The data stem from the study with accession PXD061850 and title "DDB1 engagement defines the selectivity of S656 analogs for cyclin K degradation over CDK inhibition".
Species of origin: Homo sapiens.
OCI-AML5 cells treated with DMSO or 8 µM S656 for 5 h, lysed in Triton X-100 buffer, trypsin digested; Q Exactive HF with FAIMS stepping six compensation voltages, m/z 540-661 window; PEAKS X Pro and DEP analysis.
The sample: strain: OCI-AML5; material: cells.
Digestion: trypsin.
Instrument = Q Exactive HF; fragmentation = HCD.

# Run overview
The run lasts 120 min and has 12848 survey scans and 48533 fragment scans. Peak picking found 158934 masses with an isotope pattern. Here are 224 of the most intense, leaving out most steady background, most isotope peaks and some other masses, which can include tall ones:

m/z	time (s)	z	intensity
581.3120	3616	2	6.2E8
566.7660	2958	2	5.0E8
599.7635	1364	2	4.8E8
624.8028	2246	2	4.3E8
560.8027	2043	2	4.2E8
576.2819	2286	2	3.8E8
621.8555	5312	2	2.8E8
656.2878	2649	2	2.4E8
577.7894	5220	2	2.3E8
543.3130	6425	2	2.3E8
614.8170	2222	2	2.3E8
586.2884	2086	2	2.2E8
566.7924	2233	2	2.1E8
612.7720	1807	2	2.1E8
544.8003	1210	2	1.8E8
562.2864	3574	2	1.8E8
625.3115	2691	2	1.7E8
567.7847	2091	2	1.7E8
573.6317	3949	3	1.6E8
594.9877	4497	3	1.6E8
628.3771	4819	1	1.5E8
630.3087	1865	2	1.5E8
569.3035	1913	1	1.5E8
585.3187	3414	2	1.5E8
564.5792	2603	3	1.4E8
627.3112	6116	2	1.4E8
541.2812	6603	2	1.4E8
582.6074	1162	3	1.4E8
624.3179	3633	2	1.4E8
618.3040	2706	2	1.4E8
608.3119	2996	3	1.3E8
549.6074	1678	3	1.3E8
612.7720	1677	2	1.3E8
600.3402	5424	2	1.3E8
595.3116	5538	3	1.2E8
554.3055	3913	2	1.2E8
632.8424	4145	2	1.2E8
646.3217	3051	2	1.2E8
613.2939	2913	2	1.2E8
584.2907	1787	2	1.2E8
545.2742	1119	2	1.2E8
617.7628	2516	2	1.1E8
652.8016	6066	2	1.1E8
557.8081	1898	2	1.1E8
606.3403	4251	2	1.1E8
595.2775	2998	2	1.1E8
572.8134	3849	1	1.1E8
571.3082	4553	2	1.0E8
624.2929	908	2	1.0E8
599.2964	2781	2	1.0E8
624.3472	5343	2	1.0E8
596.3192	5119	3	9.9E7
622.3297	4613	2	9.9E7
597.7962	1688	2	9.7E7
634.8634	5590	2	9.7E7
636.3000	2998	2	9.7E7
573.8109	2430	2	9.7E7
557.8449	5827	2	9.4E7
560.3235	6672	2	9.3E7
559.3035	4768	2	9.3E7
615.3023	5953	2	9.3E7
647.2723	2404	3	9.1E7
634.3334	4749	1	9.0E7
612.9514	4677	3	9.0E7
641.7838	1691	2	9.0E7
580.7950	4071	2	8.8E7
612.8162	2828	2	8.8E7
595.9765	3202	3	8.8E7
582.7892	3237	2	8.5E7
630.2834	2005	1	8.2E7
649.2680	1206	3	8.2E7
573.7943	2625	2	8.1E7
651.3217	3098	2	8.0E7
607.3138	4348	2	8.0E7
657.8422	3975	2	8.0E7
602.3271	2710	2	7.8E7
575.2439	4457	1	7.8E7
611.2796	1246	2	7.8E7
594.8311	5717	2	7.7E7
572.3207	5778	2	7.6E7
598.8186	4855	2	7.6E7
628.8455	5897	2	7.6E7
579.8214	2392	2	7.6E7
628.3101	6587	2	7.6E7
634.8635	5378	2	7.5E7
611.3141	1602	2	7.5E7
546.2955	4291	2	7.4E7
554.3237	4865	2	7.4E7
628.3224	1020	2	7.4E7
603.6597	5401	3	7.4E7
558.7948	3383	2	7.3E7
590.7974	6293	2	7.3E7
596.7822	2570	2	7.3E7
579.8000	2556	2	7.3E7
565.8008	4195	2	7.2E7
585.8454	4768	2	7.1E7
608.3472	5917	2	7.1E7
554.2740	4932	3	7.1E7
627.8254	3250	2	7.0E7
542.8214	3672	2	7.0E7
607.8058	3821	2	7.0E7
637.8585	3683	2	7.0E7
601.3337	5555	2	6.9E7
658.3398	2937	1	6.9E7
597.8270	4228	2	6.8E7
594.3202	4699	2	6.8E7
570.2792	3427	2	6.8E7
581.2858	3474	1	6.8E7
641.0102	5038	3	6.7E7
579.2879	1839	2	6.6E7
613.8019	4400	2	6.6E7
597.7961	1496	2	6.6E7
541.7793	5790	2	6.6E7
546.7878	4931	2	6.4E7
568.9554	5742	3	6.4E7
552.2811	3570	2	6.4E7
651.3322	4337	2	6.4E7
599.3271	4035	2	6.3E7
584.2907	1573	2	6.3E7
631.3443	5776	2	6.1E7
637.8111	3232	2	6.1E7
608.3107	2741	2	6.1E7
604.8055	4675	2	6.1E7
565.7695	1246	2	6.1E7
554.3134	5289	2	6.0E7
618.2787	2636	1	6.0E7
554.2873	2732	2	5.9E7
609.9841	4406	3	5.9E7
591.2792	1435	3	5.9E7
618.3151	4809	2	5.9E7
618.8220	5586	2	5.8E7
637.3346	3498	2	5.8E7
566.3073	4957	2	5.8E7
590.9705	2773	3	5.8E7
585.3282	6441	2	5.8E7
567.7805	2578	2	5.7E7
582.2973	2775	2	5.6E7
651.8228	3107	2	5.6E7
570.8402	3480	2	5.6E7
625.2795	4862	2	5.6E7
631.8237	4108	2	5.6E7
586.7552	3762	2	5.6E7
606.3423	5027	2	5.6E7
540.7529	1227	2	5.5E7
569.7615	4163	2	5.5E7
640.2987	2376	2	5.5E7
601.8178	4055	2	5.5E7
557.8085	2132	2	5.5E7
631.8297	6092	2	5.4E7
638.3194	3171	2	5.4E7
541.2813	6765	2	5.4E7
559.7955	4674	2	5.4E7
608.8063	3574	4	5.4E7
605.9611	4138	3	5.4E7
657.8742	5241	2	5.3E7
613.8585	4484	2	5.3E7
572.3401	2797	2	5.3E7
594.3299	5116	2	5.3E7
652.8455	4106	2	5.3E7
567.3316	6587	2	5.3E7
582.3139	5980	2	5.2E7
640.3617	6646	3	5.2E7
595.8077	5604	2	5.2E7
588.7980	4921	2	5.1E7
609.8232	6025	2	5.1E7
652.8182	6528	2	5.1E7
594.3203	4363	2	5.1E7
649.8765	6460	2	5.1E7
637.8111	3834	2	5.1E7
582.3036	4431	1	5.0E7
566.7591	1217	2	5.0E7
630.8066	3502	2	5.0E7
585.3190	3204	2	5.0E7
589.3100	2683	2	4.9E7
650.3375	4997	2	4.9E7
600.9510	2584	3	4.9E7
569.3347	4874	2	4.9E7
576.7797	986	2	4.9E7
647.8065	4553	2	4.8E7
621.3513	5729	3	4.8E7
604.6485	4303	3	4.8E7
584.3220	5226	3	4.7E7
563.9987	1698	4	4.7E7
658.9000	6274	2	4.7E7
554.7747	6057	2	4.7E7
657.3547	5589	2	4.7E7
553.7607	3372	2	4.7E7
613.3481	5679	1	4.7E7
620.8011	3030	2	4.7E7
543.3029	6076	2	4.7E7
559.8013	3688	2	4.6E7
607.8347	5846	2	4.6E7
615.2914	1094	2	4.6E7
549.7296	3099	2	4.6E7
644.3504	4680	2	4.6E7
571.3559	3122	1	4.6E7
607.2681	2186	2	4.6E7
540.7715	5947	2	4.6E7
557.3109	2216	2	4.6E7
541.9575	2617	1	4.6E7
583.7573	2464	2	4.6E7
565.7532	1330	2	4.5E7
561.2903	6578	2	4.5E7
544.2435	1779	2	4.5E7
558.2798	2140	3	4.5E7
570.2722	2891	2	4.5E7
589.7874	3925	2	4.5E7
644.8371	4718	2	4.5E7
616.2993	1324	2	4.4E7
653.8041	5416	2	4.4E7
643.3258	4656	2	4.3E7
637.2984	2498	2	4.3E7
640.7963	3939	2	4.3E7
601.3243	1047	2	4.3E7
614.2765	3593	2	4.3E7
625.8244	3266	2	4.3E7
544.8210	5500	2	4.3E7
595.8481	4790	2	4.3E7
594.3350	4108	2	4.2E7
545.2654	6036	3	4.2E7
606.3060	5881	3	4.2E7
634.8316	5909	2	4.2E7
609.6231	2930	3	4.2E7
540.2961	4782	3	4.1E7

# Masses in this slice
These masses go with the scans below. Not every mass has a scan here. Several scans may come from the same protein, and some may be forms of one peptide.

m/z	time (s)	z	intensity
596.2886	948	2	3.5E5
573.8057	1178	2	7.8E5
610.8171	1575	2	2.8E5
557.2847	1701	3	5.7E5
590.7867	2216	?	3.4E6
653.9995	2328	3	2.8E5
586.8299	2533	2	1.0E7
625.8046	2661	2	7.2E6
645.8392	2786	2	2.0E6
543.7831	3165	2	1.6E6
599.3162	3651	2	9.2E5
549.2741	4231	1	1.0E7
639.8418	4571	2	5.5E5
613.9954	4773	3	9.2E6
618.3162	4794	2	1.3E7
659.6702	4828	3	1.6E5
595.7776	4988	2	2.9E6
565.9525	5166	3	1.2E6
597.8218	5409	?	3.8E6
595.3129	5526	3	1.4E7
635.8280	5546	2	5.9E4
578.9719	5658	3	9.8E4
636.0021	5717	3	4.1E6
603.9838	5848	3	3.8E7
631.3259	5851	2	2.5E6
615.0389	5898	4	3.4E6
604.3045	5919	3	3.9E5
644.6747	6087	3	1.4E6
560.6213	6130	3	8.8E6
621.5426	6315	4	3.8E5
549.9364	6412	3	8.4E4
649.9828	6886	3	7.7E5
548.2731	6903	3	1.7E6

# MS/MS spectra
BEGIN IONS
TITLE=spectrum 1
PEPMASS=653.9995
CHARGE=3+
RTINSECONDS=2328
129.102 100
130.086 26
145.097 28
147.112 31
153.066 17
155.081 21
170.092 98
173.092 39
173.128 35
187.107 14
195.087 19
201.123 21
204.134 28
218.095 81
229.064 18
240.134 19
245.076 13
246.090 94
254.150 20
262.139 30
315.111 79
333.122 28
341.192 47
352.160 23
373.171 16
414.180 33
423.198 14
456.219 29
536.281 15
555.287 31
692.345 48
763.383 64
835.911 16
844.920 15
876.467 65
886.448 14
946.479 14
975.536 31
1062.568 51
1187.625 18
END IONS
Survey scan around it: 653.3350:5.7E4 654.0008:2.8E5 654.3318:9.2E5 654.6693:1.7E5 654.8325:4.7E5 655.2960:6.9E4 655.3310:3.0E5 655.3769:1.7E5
Proposed peptide: ATVEDEKLQGK[Dimethyl]INDEDK [very weak, 35%]
Protein: Heat shock cognate 71 kDa protein (HSPA8, P11142), if the peptide is right
Marked peaks:
y1-H2O: 129.102
y1-NH3: 130.086
a2: 145.097
y1: 147.112
b2-H2O: 155.081
b2: 173.092
b3-H2O: 254.150
y2: 262.139
y3-H2O: 373.171
y14-H2O^2+: 835.911
y14^2+: 844.920
b8: 886.448
y8: 946.479
y10: 1187.625

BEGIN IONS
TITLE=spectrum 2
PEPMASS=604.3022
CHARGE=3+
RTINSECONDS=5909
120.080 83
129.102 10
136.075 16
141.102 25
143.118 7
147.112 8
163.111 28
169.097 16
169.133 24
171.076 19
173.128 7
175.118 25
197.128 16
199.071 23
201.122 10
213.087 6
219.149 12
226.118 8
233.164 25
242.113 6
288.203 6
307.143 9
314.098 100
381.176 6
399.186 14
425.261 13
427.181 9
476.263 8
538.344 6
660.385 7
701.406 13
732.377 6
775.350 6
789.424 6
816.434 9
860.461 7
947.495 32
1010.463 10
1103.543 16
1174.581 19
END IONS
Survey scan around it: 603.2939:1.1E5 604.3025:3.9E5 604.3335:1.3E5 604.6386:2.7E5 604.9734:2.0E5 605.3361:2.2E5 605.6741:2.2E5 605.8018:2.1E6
Proposed peptide: [Delta:H(2)C(2)]-GDDLLPAGTEDYIHIR [strong, 90%]
Protein: Eukaryotic translation initiation factor 1 (EIF1, P41567) (or a close relative)
Marked peaks:
imm. Y: 136.075
int. PA-CO: 141.102
int. PA: 169.097
a2: 171.076
y1: 175.118
b2: 199.071
int. PAG: 226.118
y2: 288.203
b3: 314.098
a4: 399.186
y3: 425.261
b4: 427.181
y4: 538.344
y5: 701.406
y6: 816.434
y9: 1103.543
y10: 1174.581

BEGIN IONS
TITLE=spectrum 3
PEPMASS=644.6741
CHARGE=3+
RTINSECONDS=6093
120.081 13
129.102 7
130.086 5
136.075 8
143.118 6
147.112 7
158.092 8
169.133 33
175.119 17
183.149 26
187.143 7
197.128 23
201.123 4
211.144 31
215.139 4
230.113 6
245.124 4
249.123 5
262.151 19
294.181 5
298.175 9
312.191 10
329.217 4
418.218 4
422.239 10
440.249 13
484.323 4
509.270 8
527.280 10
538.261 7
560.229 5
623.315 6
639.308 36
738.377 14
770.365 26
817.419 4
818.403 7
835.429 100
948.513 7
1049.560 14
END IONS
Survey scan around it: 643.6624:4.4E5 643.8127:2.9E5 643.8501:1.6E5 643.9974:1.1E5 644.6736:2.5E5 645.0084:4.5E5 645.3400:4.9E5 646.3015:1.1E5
Proposed peptide: [Delta:H(2)C(2)]-LATQSNEITIPVTFESR [strong, 90%]
Protein: Heat shock protein beta-1 (HSPB1, P04792)
Marked peaks:
imm. F: 120.081
y1-NH3: 158.092
int. PV-CO: 169.133
y1: 175.119
a2: 183.149
int. IT-CO: 187.143
int. PV: 197.128
int. VT: 201.123
b2: 211.144
int. IT: 215.139
int. TQ: 230.113
y2-NH3: 245.124
int. TF: 249.123
y2: 262.151
b3-H2O: 294.181
int. PVT: 298.175
b3: 312.191
y7^2+: 418.218
b4-H2O: 422.239
b4: 440.249
b5-H2O: 509.270
b5: 527.280
y4: 538.261
b6-H2O: 623.315
y5: 639.308
y6: 738.377
b7: 770.365
y7-H2O: 817.419
y7-NH3: 818.403
y7: 835.429
y8: 948.513
y9: 1049.560

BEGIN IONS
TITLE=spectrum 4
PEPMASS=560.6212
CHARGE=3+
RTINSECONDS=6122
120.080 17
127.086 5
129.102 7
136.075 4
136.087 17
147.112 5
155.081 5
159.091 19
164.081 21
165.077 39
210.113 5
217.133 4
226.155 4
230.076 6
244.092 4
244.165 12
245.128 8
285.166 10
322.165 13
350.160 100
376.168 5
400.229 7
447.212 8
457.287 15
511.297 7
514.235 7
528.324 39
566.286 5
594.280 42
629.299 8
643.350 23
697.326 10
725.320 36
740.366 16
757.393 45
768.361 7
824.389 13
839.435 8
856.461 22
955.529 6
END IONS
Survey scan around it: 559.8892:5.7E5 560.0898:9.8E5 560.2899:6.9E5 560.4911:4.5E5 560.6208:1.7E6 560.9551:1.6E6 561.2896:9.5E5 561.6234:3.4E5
Proposed peptide: [Delta:H(2)C(2)]-HWPFMVVNDAGRPK [strong, 90%]
Protein: Heat shock cognate 71 kDa protein (HSPA8, P11142)
Marked peaks:
imm. F: 120.080
y1-H2O: 129.102
a1: 136.087
y1: 147.112
imm. W: 159.091
b1: 164.081
int. PF-CO: 217.133
y2-H2O: 226.155
int. ND: 230.076
int. DAG: 244.092
y2: 244.165
int. PF: 245.128
int. AGR: 285.166
a2: 322.165
b2: 350.160
int. PFM: 376.168
b3: 447.212
y4: 457.287
y5-NH3: 511.297
y5: 528.324
a4: 566.286
b4: 594.280
y6: 643.350
a5: 697.326
b5: 725.320
y7-NH3: 740.366
y7: 757.393
b6: 824.389
y8-NH3: 839.435
y8: 856.461
y9: 955.529

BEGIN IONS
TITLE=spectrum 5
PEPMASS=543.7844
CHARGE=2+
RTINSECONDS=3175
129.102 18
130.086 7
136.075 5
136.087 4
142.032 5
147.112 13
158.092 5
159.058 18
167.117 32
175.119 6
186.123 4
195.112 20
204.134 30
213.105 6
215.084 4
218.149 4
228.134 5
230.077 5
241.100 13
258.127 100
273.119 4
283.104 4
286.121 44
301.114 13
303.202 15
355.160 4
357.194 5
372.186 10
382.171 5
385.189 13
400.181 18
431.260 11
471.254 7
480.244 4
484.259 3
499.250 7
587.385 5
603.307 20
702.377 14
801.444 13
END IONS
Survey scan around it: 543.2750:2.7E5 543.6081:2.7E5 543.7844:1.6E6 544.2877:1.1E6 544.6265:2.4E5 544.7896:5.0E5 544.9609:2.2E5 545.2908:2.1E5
Proposed peptide: [Delta:H(2)C(2)]-C[Carbamidomethyl]VVVGDGAVGK [strong, 85%]
Protein: Cell division control protein 42 homolog (CDC42, P60953) (or a close relative)
Marked peaks:
y1-H2O: 129.102
y1-NH3: 130.086
y1: 147.112
a1: 159.058
y2-H2O: 186.123
y2: 204.134
int. GAV: 228.134
int. GDG: 230.077
a2: 258.127
b2: 286.121
int. GDGA: 301.114
y3: 303.202
a3: 357.194
b3: 385.189
y5: 431.260
b4: 484.259
y7: 603.307
y8: 702.377
y9: 801.444

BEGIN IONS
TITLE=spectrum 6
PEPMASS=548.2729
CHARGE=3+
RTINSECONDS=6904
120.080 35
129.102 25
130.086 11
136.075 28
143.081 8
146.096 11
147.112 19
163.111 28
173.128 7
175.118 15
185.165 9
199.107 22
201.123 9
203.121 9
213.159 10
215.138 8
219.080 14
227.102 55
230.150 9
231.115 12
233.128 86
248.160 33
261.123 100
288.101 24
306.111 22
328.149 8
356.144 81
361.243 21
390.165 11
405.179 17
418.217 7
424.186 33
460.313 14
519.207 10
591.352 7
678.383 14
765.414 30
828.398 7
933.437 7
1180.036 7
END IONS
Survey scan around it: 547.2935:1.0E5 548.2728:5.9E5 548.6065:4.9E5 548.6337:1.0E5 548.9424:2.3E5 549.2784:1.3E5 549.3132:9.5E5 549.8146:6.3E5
Proposed peptide: [Delta:H(2)C(2)]-SFYPEEVSSMVLTK [strong, 85%]
Protein: Heat shock cognate 71 kDa protein (HSPA8, P11142)
Marked peaks:
imm. F: 120.080
y1-H2O: 129.102
y1-NH3: 130.086
imm. Y: 136.075
y1: 147.112
int. VL-CO: 185.165
int. PE-CO: 199.107
int. MV-CO: 203.121
int. VL: 213.159
int. LT: 215.138
int. SM: 219.080
int. PE: 227.102
y2-H2O: 230.150
int. MV: 231.115
a2: 233.128
y2: 248.160
b2: 261.123
int. SSM-H2O: 288.101
int. SSM: 306.111
int. PEE: 356.144
y3: 361.243
int. YPE: 390.165
int. VSSM: 405.179
b3: 424.186
y4: 460.313
int. YPEE: 519.207
y5: 591.352
y6: 678.383
y7: 765.414

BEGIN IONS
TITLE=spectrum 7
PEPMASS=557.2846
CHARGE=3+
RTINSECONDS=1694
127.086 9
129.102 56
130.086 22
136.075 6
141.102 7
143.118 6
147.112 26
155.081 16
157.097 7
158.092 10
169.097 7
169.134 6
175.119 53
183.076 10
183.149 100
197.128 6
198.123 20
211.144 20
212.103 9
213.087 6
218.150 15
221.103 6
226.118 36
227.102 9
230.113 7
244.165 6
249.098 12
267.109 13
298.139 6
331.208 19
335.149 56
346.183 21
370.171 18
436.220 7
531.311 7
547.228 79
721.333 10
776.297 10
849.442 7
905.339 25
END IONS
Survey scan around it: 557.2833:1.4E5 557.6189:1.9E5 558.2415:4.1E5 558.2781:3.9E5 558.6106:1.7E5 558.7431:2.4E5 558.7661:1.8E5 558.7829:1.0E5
Proposed peptide: [Delta:H(2)C(2)]-AQLGGPEAAKSDETAAK [weak, 40%]
Protein: Heat shock protein beta-1 (HSPB1, P04792), if the peptide is right
Marked peaks:
y1-H2O: 129.102
y1-NH3: 130.086
y1: 147.112
a2: 198.123
y2: 218.150
b2: 226.118
b5-NH3: 436.220
y7: 721.333

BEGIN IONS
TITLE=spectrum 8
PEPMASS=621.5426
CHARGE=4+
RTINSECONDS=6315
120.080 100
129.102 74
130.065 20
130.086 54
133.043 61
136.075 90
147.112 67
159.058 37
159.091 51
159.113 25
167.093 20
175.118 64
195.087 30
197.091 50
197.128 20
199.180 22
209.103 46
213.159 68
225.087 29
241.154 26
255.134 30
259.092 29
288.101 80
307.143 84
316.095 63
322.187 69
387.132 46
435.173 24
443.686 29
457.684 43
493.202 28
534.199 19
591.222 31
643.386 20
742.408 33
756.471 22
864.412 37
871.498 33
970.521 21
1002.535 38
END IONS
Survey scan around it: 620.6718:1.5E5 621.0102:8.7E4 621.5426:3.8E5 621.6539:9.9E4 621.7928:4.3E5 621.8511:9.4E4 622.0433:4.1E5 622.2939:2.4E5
Proposed peptide: [Delta:H(2)C(2)]-C[Carbamidomethyl]EAFGWHAIIVDGHSVEELC[Carbamidomethyl]K [weak, 40%]
Protein: Transketolase (TKT, P29401), if the peptide is right
Marked peaks:
imm. F: 120.080
y1-H2O: 129.102
y1-NH3: 130.086
imm. C(cam): 133.043
y1: 147.112
a1: 159.058
imm. W: 159.091
int. GH-CO: 167.093
int. GH: 195.087
int. HA: 209.103
int. IV: 213.159
int. EE: 259.092
a2: 288.101
y2: 307.143
b2: 316.095
int. HAI: 322.187
b3: 387.132
b7^2+: 457.684
b8^2+: 493.202
b4: 534.199
b5: 591.222
y7: 864.412

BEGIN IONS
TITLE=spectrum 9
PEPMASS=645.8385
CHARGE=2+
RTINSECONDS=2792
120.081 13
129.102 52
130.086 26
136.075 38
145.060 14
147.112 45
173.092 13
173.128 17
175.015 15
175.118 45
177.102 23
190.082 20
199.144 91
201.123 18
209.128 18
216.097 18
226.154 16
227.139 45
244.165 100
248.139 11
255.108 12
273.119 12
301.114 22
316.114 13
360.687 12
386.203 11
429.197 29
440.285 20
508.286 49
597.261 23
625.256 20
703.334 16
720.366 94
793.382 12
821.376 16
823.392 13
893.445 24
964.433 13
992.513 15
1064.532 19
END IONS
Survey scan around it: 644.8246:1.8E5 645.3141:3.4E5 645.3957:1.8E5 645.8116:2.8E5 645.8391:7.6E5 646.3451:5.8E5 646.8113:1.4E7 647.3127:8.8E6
Proposed peptide: [Delta:H(2)C(2)]-ISSDLDGHPVPK [weak, 40%]
Protein: Transketolase (TKT, P29401), if the peptide is right
Marked peaks:
y1-H2O: 129.102
y1-NH3: 130.086
y1: 147.112
a2: 199.144
b2-H2O: 209.128
y2-H2O: 226.154
b2: 227.139
y2: 244.165
b4: 429.197
y4: 440.285
y10: 1064.532

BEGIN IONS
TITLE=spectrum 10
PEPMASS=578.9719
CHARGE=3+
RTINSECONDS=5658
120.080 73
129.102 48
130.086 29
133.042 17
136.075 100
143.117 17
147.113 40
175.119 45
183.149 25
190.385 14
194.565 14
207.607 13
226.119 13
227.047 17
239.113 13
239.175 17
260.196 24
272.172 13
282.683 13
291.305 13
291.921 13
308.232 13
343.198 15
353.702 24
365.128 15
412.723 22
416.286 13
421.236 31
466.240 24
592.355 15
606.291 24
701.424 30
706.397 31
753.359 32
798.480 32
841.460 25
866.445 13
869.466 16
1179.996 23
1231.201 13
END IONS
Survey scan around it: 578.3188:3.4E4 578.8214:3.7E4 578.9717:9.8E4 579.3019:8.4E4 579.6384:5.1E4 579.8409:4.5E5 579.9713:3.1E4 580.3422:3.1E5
Proposed peptide: PLRPQNYLFGC[Carbamidomethyl]ELK [very strong, 99%]
Protein: Nucleophosmin (NPM1, P06748)
Marked peaks:
imm. F: 120.080
y1-H2O: 129.102
y1-NH3: 130.086
imm. C(cam): 133.042
imm. Y: 136.075
y1: 147.113
b3-H2O^2+: 175.119
a2: 183.149
int. PQ: 226.119
y2: 260.196
b6^2+: 353.702
int. FGC[Carbamidomethyl]: 365.128
b5: 592.355
y5: 606.291
b6: 706.397
y6: 753.359
y7: 866.445
b7: 869.466

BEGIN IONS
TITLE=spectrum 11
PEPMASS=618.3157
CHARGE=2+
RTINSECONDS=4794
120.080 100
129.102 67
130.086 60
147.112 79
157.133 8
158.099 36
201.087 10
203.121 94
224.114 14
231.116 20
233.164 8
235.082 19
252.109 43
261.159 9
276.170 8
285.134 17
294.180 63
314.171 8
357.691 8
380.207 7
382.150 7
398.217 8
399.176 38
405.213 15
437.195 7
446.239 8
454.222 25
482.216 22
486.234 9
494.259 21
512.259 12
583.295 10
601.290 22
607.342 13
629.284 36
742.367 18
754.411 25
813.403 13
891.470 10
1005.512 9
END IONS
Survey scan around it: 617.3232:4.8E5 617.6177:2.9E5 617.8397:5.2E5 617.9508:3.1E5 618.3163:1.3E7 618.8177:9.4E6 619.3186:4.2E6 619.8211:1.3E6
Proposed peptide: MVNHFIAEFK [very strong, 99%]
Protein: Heat shock cognate 71 kDa protein (HSPA8, P11142)
Marked peaks:
imm. F: 120.080
y1-H2O: 129.102
y1-NH3: 130.086
y1: 147.112
int. AE: 201.087
a2: 203.121
int. NH-CO: 224.114
b2: 231.116
int. FI-CO: 233.164
int. NH: 252.109
int. FI: 261.159
y2-H2O: 276.170
int. HF: 285.134
y2: 294.180
int. IAE: 314.171
int. HFI: 398.217
int. NHF: 399.176
y3-H2O: 405.213
y7^2+: 446.239
a4: 454.222
b4: 482.216
y4: 494.259
int. NHFI: 512.259
a5: 601.290
y5: 607.342
b5: 629.284
b6: 742.367
y6: 754.411
b7: 813.403
y7: 891.470
y8: 1005.512

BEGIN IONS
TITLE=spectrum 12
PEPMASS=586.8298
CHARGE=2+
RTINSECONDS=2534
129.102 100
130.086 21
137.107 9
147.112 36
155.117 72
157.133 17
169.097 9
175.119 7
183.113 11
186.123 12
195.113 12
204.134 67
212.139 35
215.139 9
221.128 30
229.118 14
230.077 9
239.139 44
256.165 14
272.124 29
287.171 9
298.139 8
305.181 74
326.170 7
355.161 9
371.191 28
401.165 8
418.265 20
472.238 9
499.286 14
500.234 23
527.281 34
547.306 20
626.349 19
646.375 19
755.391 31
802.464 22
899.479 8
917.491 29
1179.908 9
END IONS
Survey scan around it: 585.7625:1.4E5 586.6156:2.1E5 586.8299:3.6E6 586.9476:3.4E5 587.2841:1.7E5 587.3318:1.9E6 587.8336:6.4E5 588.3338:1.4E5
Proposed peptide: [Delta:H(2)C(2)]-TKDGVVEITGK [strong, 90%]
Protein: Heat shock protein beta-1 (HSPB1, P04792)
Marked peaks:
y1-H2O: 129.102
y1-NH3: 130.086
y1: 147.112
y2-H2O: 186.123
y2: 204.134
int. IT: 215.139
int. VE: 229.118
b2-NH3: 239.139
b2: 256.165
int. DGV: 272.124
y3-H2O: 287.171
y3: 305.181
b3: 371.191
y4: 418.265
a5: 499.286
b5: 527.281
y5: 547.306
b6: 626.349
y6: 646.375
b7: 755.391
y8: 802.464
y9-H2O: 899.479
y9: 917.491

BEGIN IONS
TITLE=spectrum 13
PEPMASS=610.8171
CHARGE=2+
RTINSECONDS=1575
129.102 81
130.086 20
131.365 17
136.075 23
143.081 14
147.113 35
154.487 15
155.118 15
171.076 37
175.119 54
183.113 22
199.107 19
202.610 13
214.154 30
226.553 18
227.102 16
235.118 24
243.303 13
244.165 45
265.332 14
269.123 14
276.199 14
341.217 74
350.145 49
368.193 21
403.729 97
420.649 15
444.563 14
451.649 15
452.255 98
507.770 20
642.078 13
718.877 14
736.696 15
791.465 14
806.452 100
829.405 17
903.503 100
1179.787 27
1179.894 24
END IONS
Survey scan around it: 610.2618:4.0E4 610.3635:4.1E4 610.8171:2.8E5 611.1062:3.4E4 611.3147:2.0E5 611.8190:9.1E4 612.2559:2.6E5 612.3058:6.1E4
Proposed peptide: unidentified

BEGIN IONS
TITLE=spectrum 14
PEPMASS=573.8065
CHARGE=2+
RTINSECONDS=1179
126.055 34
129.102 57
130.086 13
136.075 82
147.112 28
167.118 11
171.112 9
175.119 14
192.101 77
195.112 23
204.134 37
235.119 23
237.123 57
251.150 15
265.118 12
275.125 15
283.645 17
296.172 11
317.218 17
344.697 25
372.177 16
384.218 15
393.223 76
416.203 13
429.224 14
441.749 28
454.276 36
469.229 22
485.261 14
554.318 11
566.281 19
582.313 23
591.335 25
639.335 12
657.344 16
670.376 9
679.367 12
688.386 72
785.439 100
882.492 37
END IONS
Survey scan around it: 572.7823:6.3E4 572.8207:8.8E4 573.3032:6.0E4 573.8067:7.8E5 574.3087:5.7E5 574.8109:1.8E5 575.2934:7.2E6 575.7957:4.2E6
Proposed peptide: YTPPPHHIGK [very strong, 99%]
Protein: NADH dehydrogenase [ubiquinone] iron-sulfur protein 5 (NDUFS5, O43920)
Marked peaks:
y1-H2O: 129.102
y1-NH3: 130.086
imm. Y: 136.075
y1: 147.112
int. PP-CO: 167.118
int. IG: 171.112
int. PP: 195.112
y2: 204.134
int. PH: 235.119
a2: 237.123
int. HI: 251.150
b2: 265.118
int. HH: 275.125
y5^2+: 296.172
y3: 317.218
y6^2+: 344.697
int. PHH: 372.177
y7^2+: 393.223
int. PPPH: 429.224
y8^2+: 441.749
y4: 454.276
int. PPHH: 469.229
int. PHHI: 485.261
int. PPPHH: 566.281
int. PPHHI: 582.313
y5: 591.335
int. PPHHIG: 639.335
int. PPPHHI: 679.367
y6: 688.386
y7: 785.439
y8: 882.492

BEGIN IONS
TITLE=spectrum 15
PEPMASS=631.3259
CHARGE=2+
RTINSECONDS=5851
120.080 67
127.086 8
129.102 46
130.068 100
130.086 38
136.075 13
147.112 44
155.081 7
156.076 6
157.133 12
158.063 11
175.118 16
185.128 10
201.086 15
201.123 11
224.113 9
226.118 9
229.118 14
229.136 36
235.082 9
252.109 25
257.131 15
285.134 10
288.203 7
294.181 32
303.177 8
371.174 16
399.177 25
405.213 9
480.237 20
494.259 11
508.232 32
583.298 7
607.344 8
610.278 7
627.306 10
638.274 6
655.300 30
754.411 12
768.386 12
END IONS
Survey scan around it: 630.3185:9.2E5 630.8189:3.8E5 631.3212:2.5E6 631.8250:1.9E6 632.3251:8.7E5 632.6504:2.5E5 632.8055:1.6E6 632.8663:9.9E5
Compared with scan 11, the neutral mass is about 26.02 Da heavier. Shared peaks include scan 11's y1, y2, y4, y5 and y6. Moved by the same mass: scan 11's b2 to 257.131, b4 to 508.232, b5 to 655.300, b6 to 768.386.
Proposed peptide: [Delta:H(2)C(2)]-MVNHFIAEFK [strong, 90%]
Protein: Heat shock cognate 71 kDa protein (HSPA8, P11142)
Marked peaks:
imm. F: 120.080
y1-H2O: 129.102
a1: 130.068
y1-NH3: 130.086
y1: 147.112
int. IA-CO: 157.133
b1: 158.063
int. IA: 185.128
int. AE: 201.086
int. NH-CO: 224.113
a2: 229.136
int. NH: 252.109
b2: 257.131
int. HF: 285.134
y2: 294.181
b3: 371.174
int. NHF: 399.177
y3-H2O: 405.213
a4: 480.237
y4: 494.259
b4: 508.232
y5: 607.344
a5: 627.306
b5-NH3: 638.274
b5: 655.300
y6: 754.411
b6: 768.386

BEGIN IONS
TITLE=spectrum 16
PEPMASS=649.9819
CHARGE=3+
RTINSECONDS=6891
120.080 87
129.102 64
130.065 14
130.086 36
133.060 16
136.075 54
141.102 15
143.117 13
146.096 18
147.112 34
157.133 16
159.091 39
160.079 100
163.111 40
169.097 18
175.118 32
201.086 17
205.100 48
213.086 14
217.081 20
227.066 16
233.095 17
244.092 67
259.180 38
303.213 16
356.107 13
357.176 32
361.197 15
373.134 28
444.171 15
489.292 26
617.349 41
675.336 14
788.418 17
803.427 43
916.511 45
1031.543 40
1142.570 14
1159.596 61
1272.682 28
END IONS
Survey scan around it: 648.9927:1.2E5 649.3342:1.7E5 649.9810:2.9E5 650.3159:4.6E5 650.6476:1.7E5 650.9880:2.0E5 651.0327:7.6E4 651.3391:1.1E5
Proposed peptide: MTDQEAIQDLWQWRK [very strong, 99%]
Protein: Nucleophosmin (NPM1, P06748)
Marked peaks:
y1-H2O: 129.102
y1-NH3: 130.086
y1: 147.112
imm. W: 159.091
a2: 205.100
b2: 233.095
y2: 303.213
int. IQD: 357.176
int. DQE: 373.134
int. DQEA: 444.171
y3: 489.292
y4: 617.349
y5: 803.427
y6: 916.511
y7: 1031.543
y8-NH3: 1142.570
y8: 1159.596
y9: 1272.682

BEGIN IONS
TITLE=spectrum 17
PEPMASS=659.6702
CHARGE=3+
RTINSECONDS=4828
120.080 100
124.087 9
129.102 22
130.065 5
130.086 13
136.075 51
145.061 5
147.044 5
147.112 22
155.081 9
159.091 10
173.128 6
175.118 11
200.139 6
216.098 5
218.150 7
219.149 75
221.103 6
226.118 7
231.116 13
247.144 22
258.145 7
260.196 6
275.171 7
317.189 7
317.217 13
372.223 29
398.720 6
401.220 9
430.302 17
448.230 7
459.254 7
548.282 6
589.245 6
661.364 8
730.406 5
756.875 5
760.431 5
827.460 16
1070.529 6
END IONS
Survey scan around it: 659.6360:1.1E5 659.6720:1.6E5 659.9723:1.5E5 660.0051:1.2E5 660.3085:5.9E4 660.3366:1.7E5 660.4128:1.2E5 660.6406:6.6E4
Proposed peptide: YQKAGLYSDVYKTTDPK [weak, 60%]
Protein: Histone-lysine N-methyltransferase ASH1L (ASH1L, Q9NR48), if the peptide is right
Marked peaks:
y1-H2O: 129.102
y1-NH3: 130.086
imm. Y: 136.075
y1: 147.112
b5: 548.282
b6: 661.364

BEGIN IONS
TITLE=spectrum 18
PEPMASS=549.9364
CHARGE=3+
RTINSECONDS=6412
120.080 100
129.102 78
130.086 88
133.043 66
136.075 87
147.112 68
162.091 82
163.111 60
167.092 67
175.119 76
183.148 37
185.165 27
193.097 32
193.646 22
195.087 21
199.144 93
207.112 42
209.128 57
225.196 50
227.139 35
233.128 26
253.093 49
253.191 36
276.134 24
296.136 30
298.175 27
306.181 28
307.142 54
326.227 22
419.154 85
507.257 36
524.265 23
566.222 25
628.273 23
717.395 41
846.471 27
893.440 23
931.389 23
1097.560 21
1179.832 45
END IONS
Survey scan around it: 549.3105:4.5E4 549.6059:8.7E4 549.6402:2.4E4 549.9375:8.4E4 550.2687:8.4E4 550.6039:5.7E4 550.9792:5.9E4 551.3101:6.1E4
Proposed peptide: [Delta:H(2)C(2)]-YNDFLHDPLSLC[Carbamidomethyl]K [strong, 90%]
Protein: Putative phospholipase B-like 2 (PLBD2, Q8NHP8)
Marked peaks:
imm. F: 120.080
y1-H2O: 129.102
y1-NH3: 130.086
imm. C(cam): 133.043
imm. Y: 136.075
y1: 147.112
a1: 162.091
a2: 276.134
int. PLS: 298.175
y2: 307.142
b3: 419.154
y4: 507.257
b4: 566.222
y6: 717.395
b7: 931.389

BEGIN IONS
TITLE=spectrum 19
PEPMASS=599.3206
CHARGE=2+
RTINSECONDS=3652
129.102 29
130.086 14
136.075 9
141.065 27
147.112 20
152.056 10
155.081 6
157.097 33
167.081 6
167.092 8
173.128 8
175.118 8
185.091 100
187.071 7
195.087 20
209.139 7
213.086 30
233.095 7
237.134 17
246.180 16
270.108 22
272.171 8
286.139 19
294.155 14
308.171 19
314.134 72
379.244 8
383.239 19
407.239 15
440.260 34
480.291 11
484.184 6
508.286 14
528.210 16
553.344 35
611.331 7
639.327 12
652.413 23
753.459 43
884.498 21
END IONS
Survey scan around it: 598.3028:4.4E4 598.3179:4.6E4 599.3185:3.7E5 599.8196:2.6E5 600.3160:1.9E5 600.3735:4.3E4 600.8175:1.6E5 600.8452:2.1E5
Proposed peptide: [Delta:H(2)C(2)]-TGEMTVLGHVK [strong, 90%]
Protein: DNA-directed RNA polymerase III subunit RPC4 (POLR3D, P05423)
Marked peaks:
y1-H2O: 129.102
y1-NH3: 130.086
y1: 147.112
a2: 157.097
b2-H2O: 167.081
int. GH-CO: 167.092
b2: 185.091
int. GE: 187.071
int. GH: 195.087
int. HV-CO: 209.139
int. MT: 233.095
int. HV: 237.134
y2: 246.180
a3: 286.139
int. GHV: 294.155
int. LGH: 308.171
b3: 314.134
y3: 383.239
int. VLGH: 407.239
y4: 440.260
b5-H2O: 528.210
y5: 553.344
y6: 652.413
y7: 753.459
y8: 884.498

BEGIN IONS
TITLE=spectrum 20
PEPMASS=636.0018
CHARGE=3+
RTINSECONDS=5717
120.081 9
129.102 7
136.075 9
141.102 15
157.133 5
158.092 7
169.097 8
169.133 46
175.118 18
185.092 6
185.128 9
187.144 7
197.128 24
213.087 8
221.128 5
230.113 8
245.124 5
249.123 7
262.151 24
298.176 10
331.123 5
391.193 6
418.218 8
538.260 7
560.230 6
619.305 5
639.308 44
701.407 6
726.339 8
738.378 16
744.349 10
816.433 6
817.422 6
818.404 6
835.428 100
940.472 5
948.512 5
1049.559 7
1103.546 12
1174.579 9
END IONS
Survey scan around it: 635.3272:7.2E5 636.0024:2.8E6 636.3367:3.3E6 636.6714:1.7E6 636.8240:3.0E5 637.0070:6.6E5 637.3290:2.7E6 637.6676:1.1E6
Compared with scan 3, this peptide measures about 26.02 Da lighter. Shared peaks include scan 3's y2, y4, y5, y6, y7, y7^2+, y8 and y9. Shifted by that mass: that scan's b2 to 185.128, b7 to 744.349.
Proposed peptide: LATQSNEITIPVTFESR [very strong, 99%]
Protein: Heat shock protein beta-1 (HSPB1, P04792)
Marked peaks:
imm. F: 120.081
a2: 157.133
y1-NH3: 158.092
int. PV-CO: 169.133
y1: 175.118
b2: 185.128
int. PV: 197.128
int. TF-CO: 221.128
int. TQ: 230.113
y2-NH3: 245.124
int. TF: 249.123
y2: 262.151
int. PVT: 298.176
int. SNE: 331.123
y3: 391.193
y7^2+: 418.218
y4: 538.260
y5: 639.308
b7-H2O: 726.339
y6: 738.378
b7: 744.349
y7-H2O: 817.422
y7-NH3: 818.404
y7: 835.428
b9-H2O: 940.472
y8: 948.512
y9: 1049.559

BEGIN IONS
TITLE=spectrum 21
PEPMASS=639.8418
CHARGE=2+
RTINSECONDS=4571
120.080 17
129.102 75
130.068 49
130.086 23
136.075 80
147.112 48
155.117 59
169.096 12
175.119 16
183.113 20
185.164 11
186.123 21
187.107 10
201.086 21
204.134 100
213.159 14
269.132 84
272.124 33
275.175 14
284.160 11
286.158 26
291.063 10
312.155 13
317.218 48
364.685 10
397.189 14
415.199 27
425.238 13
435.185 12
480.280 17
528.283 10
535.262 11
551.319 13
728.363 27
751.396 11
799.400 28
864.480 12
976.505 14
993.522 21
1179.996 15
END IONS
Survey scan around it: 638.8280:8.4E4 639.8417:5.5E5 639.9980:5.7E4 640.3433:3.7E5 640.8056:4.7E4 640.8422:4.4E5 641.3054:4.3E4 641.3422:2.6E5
Proposed peptide: [Delta:H(2)C(2)]-MKEIAEAYLGK [strong, 85%]
Protein: Heat shock cognate 71 kDa protein (HSPA8, P11142)
Marked peaks:
y1-H2O: 129.102
a1: 130.068
y1-NH3: 130.086
imm. Y: 136.075
y1: 147.112
y2-H2O: 186.123
y2-NH3: 187.107
int. AE: 201.086
y2: 204.134
b2-NH3: 269.132
int. AEA: 272.124
b2: 286.158
y3: 317.218
b6^2+: 364.685
b3-H2O: 397.189
b3: 415.199
int. AEAY: 435.185
y4: 480.280
b4: 528.283
y5: 551.319
b6: 728.363
y7: 751.396
b7: 799.400
y8: 864.480
y9-NH3: 976.505
y9: 993.522

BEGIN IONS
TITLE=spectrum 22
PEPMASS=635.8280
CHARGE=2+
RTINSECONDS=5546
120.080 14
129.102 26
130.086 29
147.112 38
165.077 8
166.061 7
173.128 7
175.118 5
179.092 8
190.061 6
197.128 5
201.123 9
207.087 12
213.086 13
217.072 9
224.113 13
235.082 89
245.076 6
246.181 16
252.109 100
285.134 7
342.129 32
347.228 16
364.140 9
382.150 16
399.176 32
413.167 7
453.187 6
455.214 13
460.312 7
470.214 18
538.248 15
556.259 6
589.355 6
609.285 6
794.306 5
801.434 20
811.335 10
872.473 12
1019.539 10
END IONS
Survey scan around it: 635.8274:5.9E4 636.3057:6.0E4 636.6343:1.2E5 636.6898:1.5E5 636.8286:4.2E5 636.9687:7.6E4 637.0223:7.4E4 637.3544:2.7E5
Proposed peptide: NHFAPDELTVK [very strong, 99%]
Protein: Heat shock protein beta-1 (HSPB1, P04792)
Marked peaks:
imm. F: 120.080
y1-H2O: 129.102
y1-NH3: 130.086
y1: 147.112
int. TV-CO: 173.128
int. TV: 201.123
int. PD: 213.086
a2: 224.113
b2-NH3: 235.082
int. DE: 245.076
y2: 246.181
b2: 252.109
int. HF: 285.134
int. PDE: 342.129
y3: 347.228
b3-NH3: 382.150
b3: 399.176
int. APDE: 413.167
b4-NH3: 453.187
int. PDEL: 455.214
y4: 460.312
b4: 470.214
int. PDELT: 556.259
y5: 589.355
b7-NH3: 794.306
y7: 801.434
b7: 811.335
y8: 872.473
y9: 1019.539

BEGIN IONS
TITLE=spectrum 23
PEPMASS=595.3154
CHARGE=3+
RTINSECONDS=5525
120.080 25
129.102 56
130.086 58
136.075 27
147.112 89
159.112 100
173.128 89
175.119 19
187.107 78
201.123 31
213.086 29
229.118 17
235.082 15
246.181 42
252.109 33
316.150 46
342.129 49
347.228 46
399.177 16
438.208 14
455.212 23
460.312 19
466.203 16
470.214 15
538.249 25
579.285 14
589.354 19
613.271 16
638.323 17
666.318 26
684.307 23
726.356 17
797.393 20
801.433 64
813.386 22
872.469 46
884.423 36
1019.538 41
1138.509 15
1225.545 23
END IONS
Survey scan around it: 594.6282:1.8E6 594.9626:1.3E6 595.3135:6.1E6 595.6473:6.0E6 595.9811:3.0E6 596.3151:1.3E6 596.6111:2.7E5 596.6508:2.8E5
Compared with scan 22, the neutral mass is about 513.28 Da heavier. The peaks in common include that scan's y1, y2, y3, y4, y5, y7, y8 and y9.
Proposed peptide: VSLDVNHFAPDELTVK [very strong, 99%]
Protein: Heat shock protein beta-1 (HSPB1, P04792)
Marked peaks:
imm. F: 120.080
y1-H2O: 129.102
y1-NH3: 130.086
y1: 147.112
a2: 159.112
int. SL-CO: 173.128
b2: 187.107
int. SL: 201.123
int. PD: 213.086
int. LD: 229.118
y2: 246.181
int. NH: 252.109
int. SLD: 316.150
int. PDE: 342.129
y3: 347.228
int. NHF: 399.177
int. PDEL: 455.212
y4: 460.312
int. DVNH: 466.203
int. NHFA: 470.214
y5: 589.354
y7: 801.433
y8: 872.469
y9: 1019.538

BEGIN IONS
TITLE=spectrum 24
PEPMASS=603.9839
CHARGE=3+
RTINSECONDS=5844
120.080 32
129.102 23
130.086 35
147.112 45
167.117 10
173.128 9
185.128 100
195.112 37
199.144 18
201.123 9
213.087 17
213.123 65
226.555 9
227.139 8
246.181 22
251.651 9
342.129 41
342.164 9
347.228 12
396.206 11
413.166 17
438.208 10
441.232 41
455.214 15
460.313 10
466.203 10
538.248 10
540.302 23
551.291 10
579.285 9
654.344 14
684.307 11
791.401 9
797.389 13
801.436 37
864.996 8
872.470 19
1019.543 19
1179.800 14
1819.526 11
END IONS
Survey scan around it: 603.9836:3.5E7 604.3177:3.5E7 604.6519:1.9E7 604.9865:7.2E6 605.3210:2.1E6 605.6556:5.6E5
Compared with scan 23, this peptide measures about 26.01 Da heavier. The peaks in common include that scan's y1, y2, y3, y4, y7, y8 and y9.
Proposed peptide: [Delta:H(2)C(2)]-VSLDVNHFAPDELTVK [strong, 90%]
Protein: Heat shock protein beta-1 (HSPB1, P04792)
Marked peaks:
imm. F: 120.080
y1-H2O: 129.102
y1-NH3: 130.086
y1: 147.112
int. SL-CO: 173.128
a2: 185.128
b2-H2O: 195.112
int. SL: 201.123
int. PD: 213.087
b2: 213.123
y2: 246.181
int. PDE: 342.129
y3: 347.228
b7^2+: 396.206
int. APDE: 413.166
b4: 441.232
int. PDEL: 455.214
y4: 460.313
int. DVNH: 466.203
b5: 540.302
b6: 654.344
b7: 791.401
y7: 801.436
y8: 872.470
y9: 1019.543

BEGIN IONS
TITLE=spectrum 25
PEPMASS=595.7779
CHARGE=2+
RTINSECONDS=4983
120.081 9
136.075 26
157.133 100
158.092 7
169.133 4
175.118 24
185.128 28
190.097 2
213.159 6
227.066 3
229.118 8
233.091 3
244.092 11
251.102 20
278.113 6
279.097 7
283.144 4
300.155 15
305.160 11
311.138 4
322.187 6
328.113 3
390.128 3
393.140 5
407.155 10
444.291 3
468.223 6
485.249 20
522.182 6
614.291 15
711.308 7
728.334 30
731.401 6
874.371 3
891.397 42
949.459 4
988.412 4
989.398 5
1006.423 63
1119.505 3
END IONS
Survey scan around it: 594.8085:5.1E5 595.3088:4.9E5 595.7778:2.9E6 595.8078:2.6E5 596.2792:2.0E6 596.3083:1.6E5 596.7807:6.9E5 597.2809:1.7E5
Proposed peptide: none found

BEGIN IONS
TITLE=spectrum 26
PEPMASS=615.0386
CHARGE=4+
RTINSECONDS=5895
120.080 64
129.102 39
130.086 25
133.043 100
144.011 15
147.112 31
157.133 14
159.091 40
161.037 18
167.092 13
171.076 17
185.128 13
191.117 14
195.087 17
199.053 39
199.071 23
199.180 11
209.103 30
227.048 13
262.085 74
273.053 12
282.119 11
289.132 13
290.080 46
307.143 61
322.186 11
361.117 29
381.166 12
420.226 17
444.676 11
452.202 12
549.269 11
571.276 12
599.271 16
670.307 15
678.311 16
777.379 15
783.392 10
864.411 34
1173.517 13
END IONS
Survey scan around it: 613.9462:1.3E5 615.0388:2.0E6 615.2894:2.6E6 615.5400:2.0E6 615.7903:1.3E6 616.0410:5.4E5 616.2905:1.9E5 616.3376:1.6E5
Proposed peptide: C[Carbamidomethyl]EAFGWHAIIVDGHSVEELC[Carbamidomethyl]K [very strong, 99%]
Protein: Transketolase (TKT, P29401)
Marked peaks:
imm. F: 120.080
y1-H2O: 129.102
y1-NH3: 130.086
a1: 133.043
y1: 147.112
int. AI-CO: 157.133
imm. W: 159.091
int. GH-CO: 167.092
int. AI: 185.128
int. GH: 195.087
int. HA: 209.103
a2: 262.085
int. GHS: 282.119
y2-H2O: 289.132
b2: 290.080
y2: 307.143
int. HAI: 322.186
b3: 361.117
int. GWH: 381.166
y3: 420.226
b7^2+: 444.676
int. GWHA: 452.202
y4: 549.269
y5: 678.311
y6: 777.379
y7: 864.411
y10: 1173.517

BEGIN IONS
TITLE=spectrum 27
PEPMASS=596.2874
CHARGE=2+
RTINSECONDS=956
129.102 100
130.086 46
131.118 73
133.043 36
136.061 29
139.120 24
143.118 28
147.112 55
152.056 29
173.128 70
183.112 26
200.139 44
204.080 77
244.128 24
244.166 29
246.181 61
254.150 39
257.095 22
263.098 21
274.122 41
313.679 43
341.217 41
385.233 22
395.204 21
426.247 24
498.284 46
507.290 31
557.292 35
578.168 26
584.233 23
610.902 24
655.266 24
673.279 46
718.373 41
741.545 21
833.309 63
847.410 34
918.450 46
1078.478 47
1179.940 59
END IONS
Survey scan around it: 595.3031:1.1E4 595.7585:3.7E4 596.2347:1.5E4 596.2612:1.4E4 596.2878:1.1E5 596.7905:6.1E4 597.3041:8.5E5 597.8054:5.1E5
Proposed peptide: IC[Carbamidomethyl]AENDKDVK [very strong, 99%]
Protein: E3 ubiquitin-protein ligase CBL (CBL, P22681) (or a close relative)
Marked peaks:
y1-H2O: 129.102
y1-NH3: 130.086
imm. C(cam): 133.043
y1: 147.112
y2: 246.181
b2: 274.122
y6: 718.373
y7: 847.410
y8: 918.450
y9: 1078.478

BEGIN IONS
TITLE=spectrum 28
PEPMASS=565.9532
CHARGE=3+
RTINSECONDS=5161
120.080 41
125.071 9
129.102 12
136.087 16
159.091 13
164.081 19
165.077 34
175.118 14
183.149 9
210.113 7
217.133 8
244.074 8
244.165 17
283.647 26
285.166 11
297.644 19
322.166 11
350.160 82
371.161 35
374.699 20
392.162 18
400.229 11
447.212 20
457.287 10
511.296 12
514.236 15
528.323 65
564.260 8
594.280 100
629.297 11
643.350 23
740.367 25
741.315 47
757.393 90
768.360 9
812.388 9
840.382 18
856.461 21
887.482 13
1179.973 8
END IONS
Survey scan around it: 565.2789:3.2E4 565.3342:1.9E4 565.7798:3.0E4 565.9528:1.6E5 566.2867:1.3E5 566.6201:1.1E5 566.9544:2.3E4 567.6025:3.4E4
Compared with scan 4, this peptide measures about 16.00 Da heavier. The peaks in common include scan 4's b3, b4, y2, y4, y5, y6, y7 and y8. Shifted by that mass: scan 4's b5 to 741.315, b6 to 840.382.
Proposed peptide: [Delta:H(2)C(2)]-HWPFM[Oxidation]VVNDAGRPK [strong, 90%]
Protein: Heat shock cognate 71 kDa protein (HSPA8, P11142)
Marked peaks:
imm. F: 120.080
y1-H2O: 129.102
a1: 136.087
imm. W: 159.091
b1: 164.081
y2: 244.165
int. AGR: 285.166
b4^2+: 297.644
a2: 322.166
b2: 350.160
b5^2+: 371.161
int. PFM[Oxidation]: 392.162
b3: 447.212
y4: 457.287
y5-NH3: 511.296
y5: 528.323
b4: 594.280
y6: 643.350
y7-NH3: 740.367
b5: 741.315
y7: 757.393
a6: 812.388
b6: 840.382
y8: 856.461

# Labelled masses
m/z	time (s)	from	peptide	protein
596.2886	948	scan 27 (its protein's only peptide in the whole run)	IC[Carbamidomethyl]AENDKDVK	CBL (or a close relative) (rests on one peptide)
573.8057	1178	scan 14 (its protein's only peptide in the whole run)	YTPPPHHIGK	NDUFS5 (rests on one peptide)
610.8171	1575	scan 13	unknown	-
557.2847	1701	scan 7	[Delta:H(2)C(2)]-AQLGGPEAAKSDETAAK (only a guess)	HSPB1, if the peptide is right
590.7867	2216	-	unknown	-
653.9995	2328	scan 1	ATVEDEKLQGK[Dimethyl]INDEDK (only a guess)	HSPA8, if the peptide is right
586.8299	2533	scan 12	[Delta:H(2)C(2)]-TKDGVVEITGK	HSPB1
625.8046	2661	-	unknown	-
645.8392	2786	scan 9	[Delta:H(2)C(2)]-ISSDLDGHPVPK (only a guess)	TKT, if the peptide is right
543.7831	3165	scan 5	[Delta:H(2)C(2)]-C[Carbamidomethyl]VVVGDGAVGK	CDC42 (or a close relative)
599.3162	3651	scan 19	[Delta:H(2)C(2)]-TGEMTVLGHVK	POLR3D
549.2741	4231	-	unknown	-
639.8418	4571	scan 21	[Delta:H(2)C(2)]-MKEIAEAYLGK	HSPA8
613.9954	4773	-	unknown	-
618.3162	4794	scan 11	MVNHFIAEFK	HSPA8
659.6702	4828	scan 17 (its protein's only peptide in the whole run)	YQKAGLYSDVYKTTDPK (uncertain)	ASH1L, if the peptide is right (rests on one peptide)
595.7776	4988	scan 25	unknown	-
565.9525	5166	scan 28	[Delta:H(2)C(2)]-HWPFM[Oxidation]VVNDAGRPK	HSPA8
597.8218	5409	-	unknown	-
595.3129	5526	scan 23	VSLDVNHFAPDELTVK	HSPB1
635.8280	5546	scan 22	NHFAPDELTVK	HSPB1
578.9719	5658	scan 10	PLRPQNYLFGC[Carbamidomethyl]ELK	NPM1
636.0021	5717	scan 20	LATQSNEITIPVTFESR	HSPB1
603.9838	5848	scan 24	[Delta:H(2)C(2)]-VSLDVNHFAPDELTVK	HSPB1
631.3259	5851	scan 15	[Delta:H(2)C(2)]-MVNHFIAEFK	HSPA8
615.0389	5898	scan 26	C[Carbamidomethyl]EAFGWHAIIVDGHSVEELC[Carbamidomethyl]K	TKT
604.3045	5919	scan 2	[Delta:H(2)C(2)]-GDDLLPAGTEDYIHIR	EIF1 (or a close relative)
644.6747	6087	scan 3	[Delta:H(2)C(2)]-LATQSNEITIPVTFESR	HSPB1
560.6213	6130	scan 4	[Delta:H(2)C(2)]-HWPFMVVNDAGRPK	HSPA8
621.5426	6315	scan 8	[Delta:H(2)C(2)]-C[Carbamidomethyl]EAFGWHAIIVDGHSVEELC[Carbamidomethyl]K (only a guess)	TKT, if the peptide is right
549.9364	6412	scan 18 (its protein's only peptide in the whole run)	[Delta:H(2)C(2)]-YNDFLHDPLSLC[Carbamidomethyl]K	PLBD2 (rests on one peptide)
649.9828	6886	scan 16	MTDQEAIQDLWQWRK	NPM1
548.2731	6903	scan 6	[Delta:H(2)C(2)]-SFYPEEVSSMVLTK	HSPA8

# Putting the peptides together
- Scans 3, 12, 20, 22, 23 and 24: 4 peptides of Heat shock protein beta-1 (HSPB1, P04792). These scans cover residues 97-123 and 172-188 of its 205 residues. Scan 7 may belong here too.
- Scans 4, 6, 11, 15, 21 and 28: 4 peptides of Heat shock cognate 71 kDa protein (HSPA8, P11142). These scans cover residues 89-102, 113-137 and 237-246 of its 646 residues. Scan 1 may belong here too.
- Scans 10 and 16: 2 peptides of Nucleophosmin (NPM1, P06748). These scans cover residues 11-24 and 278-292 of its 294 residues.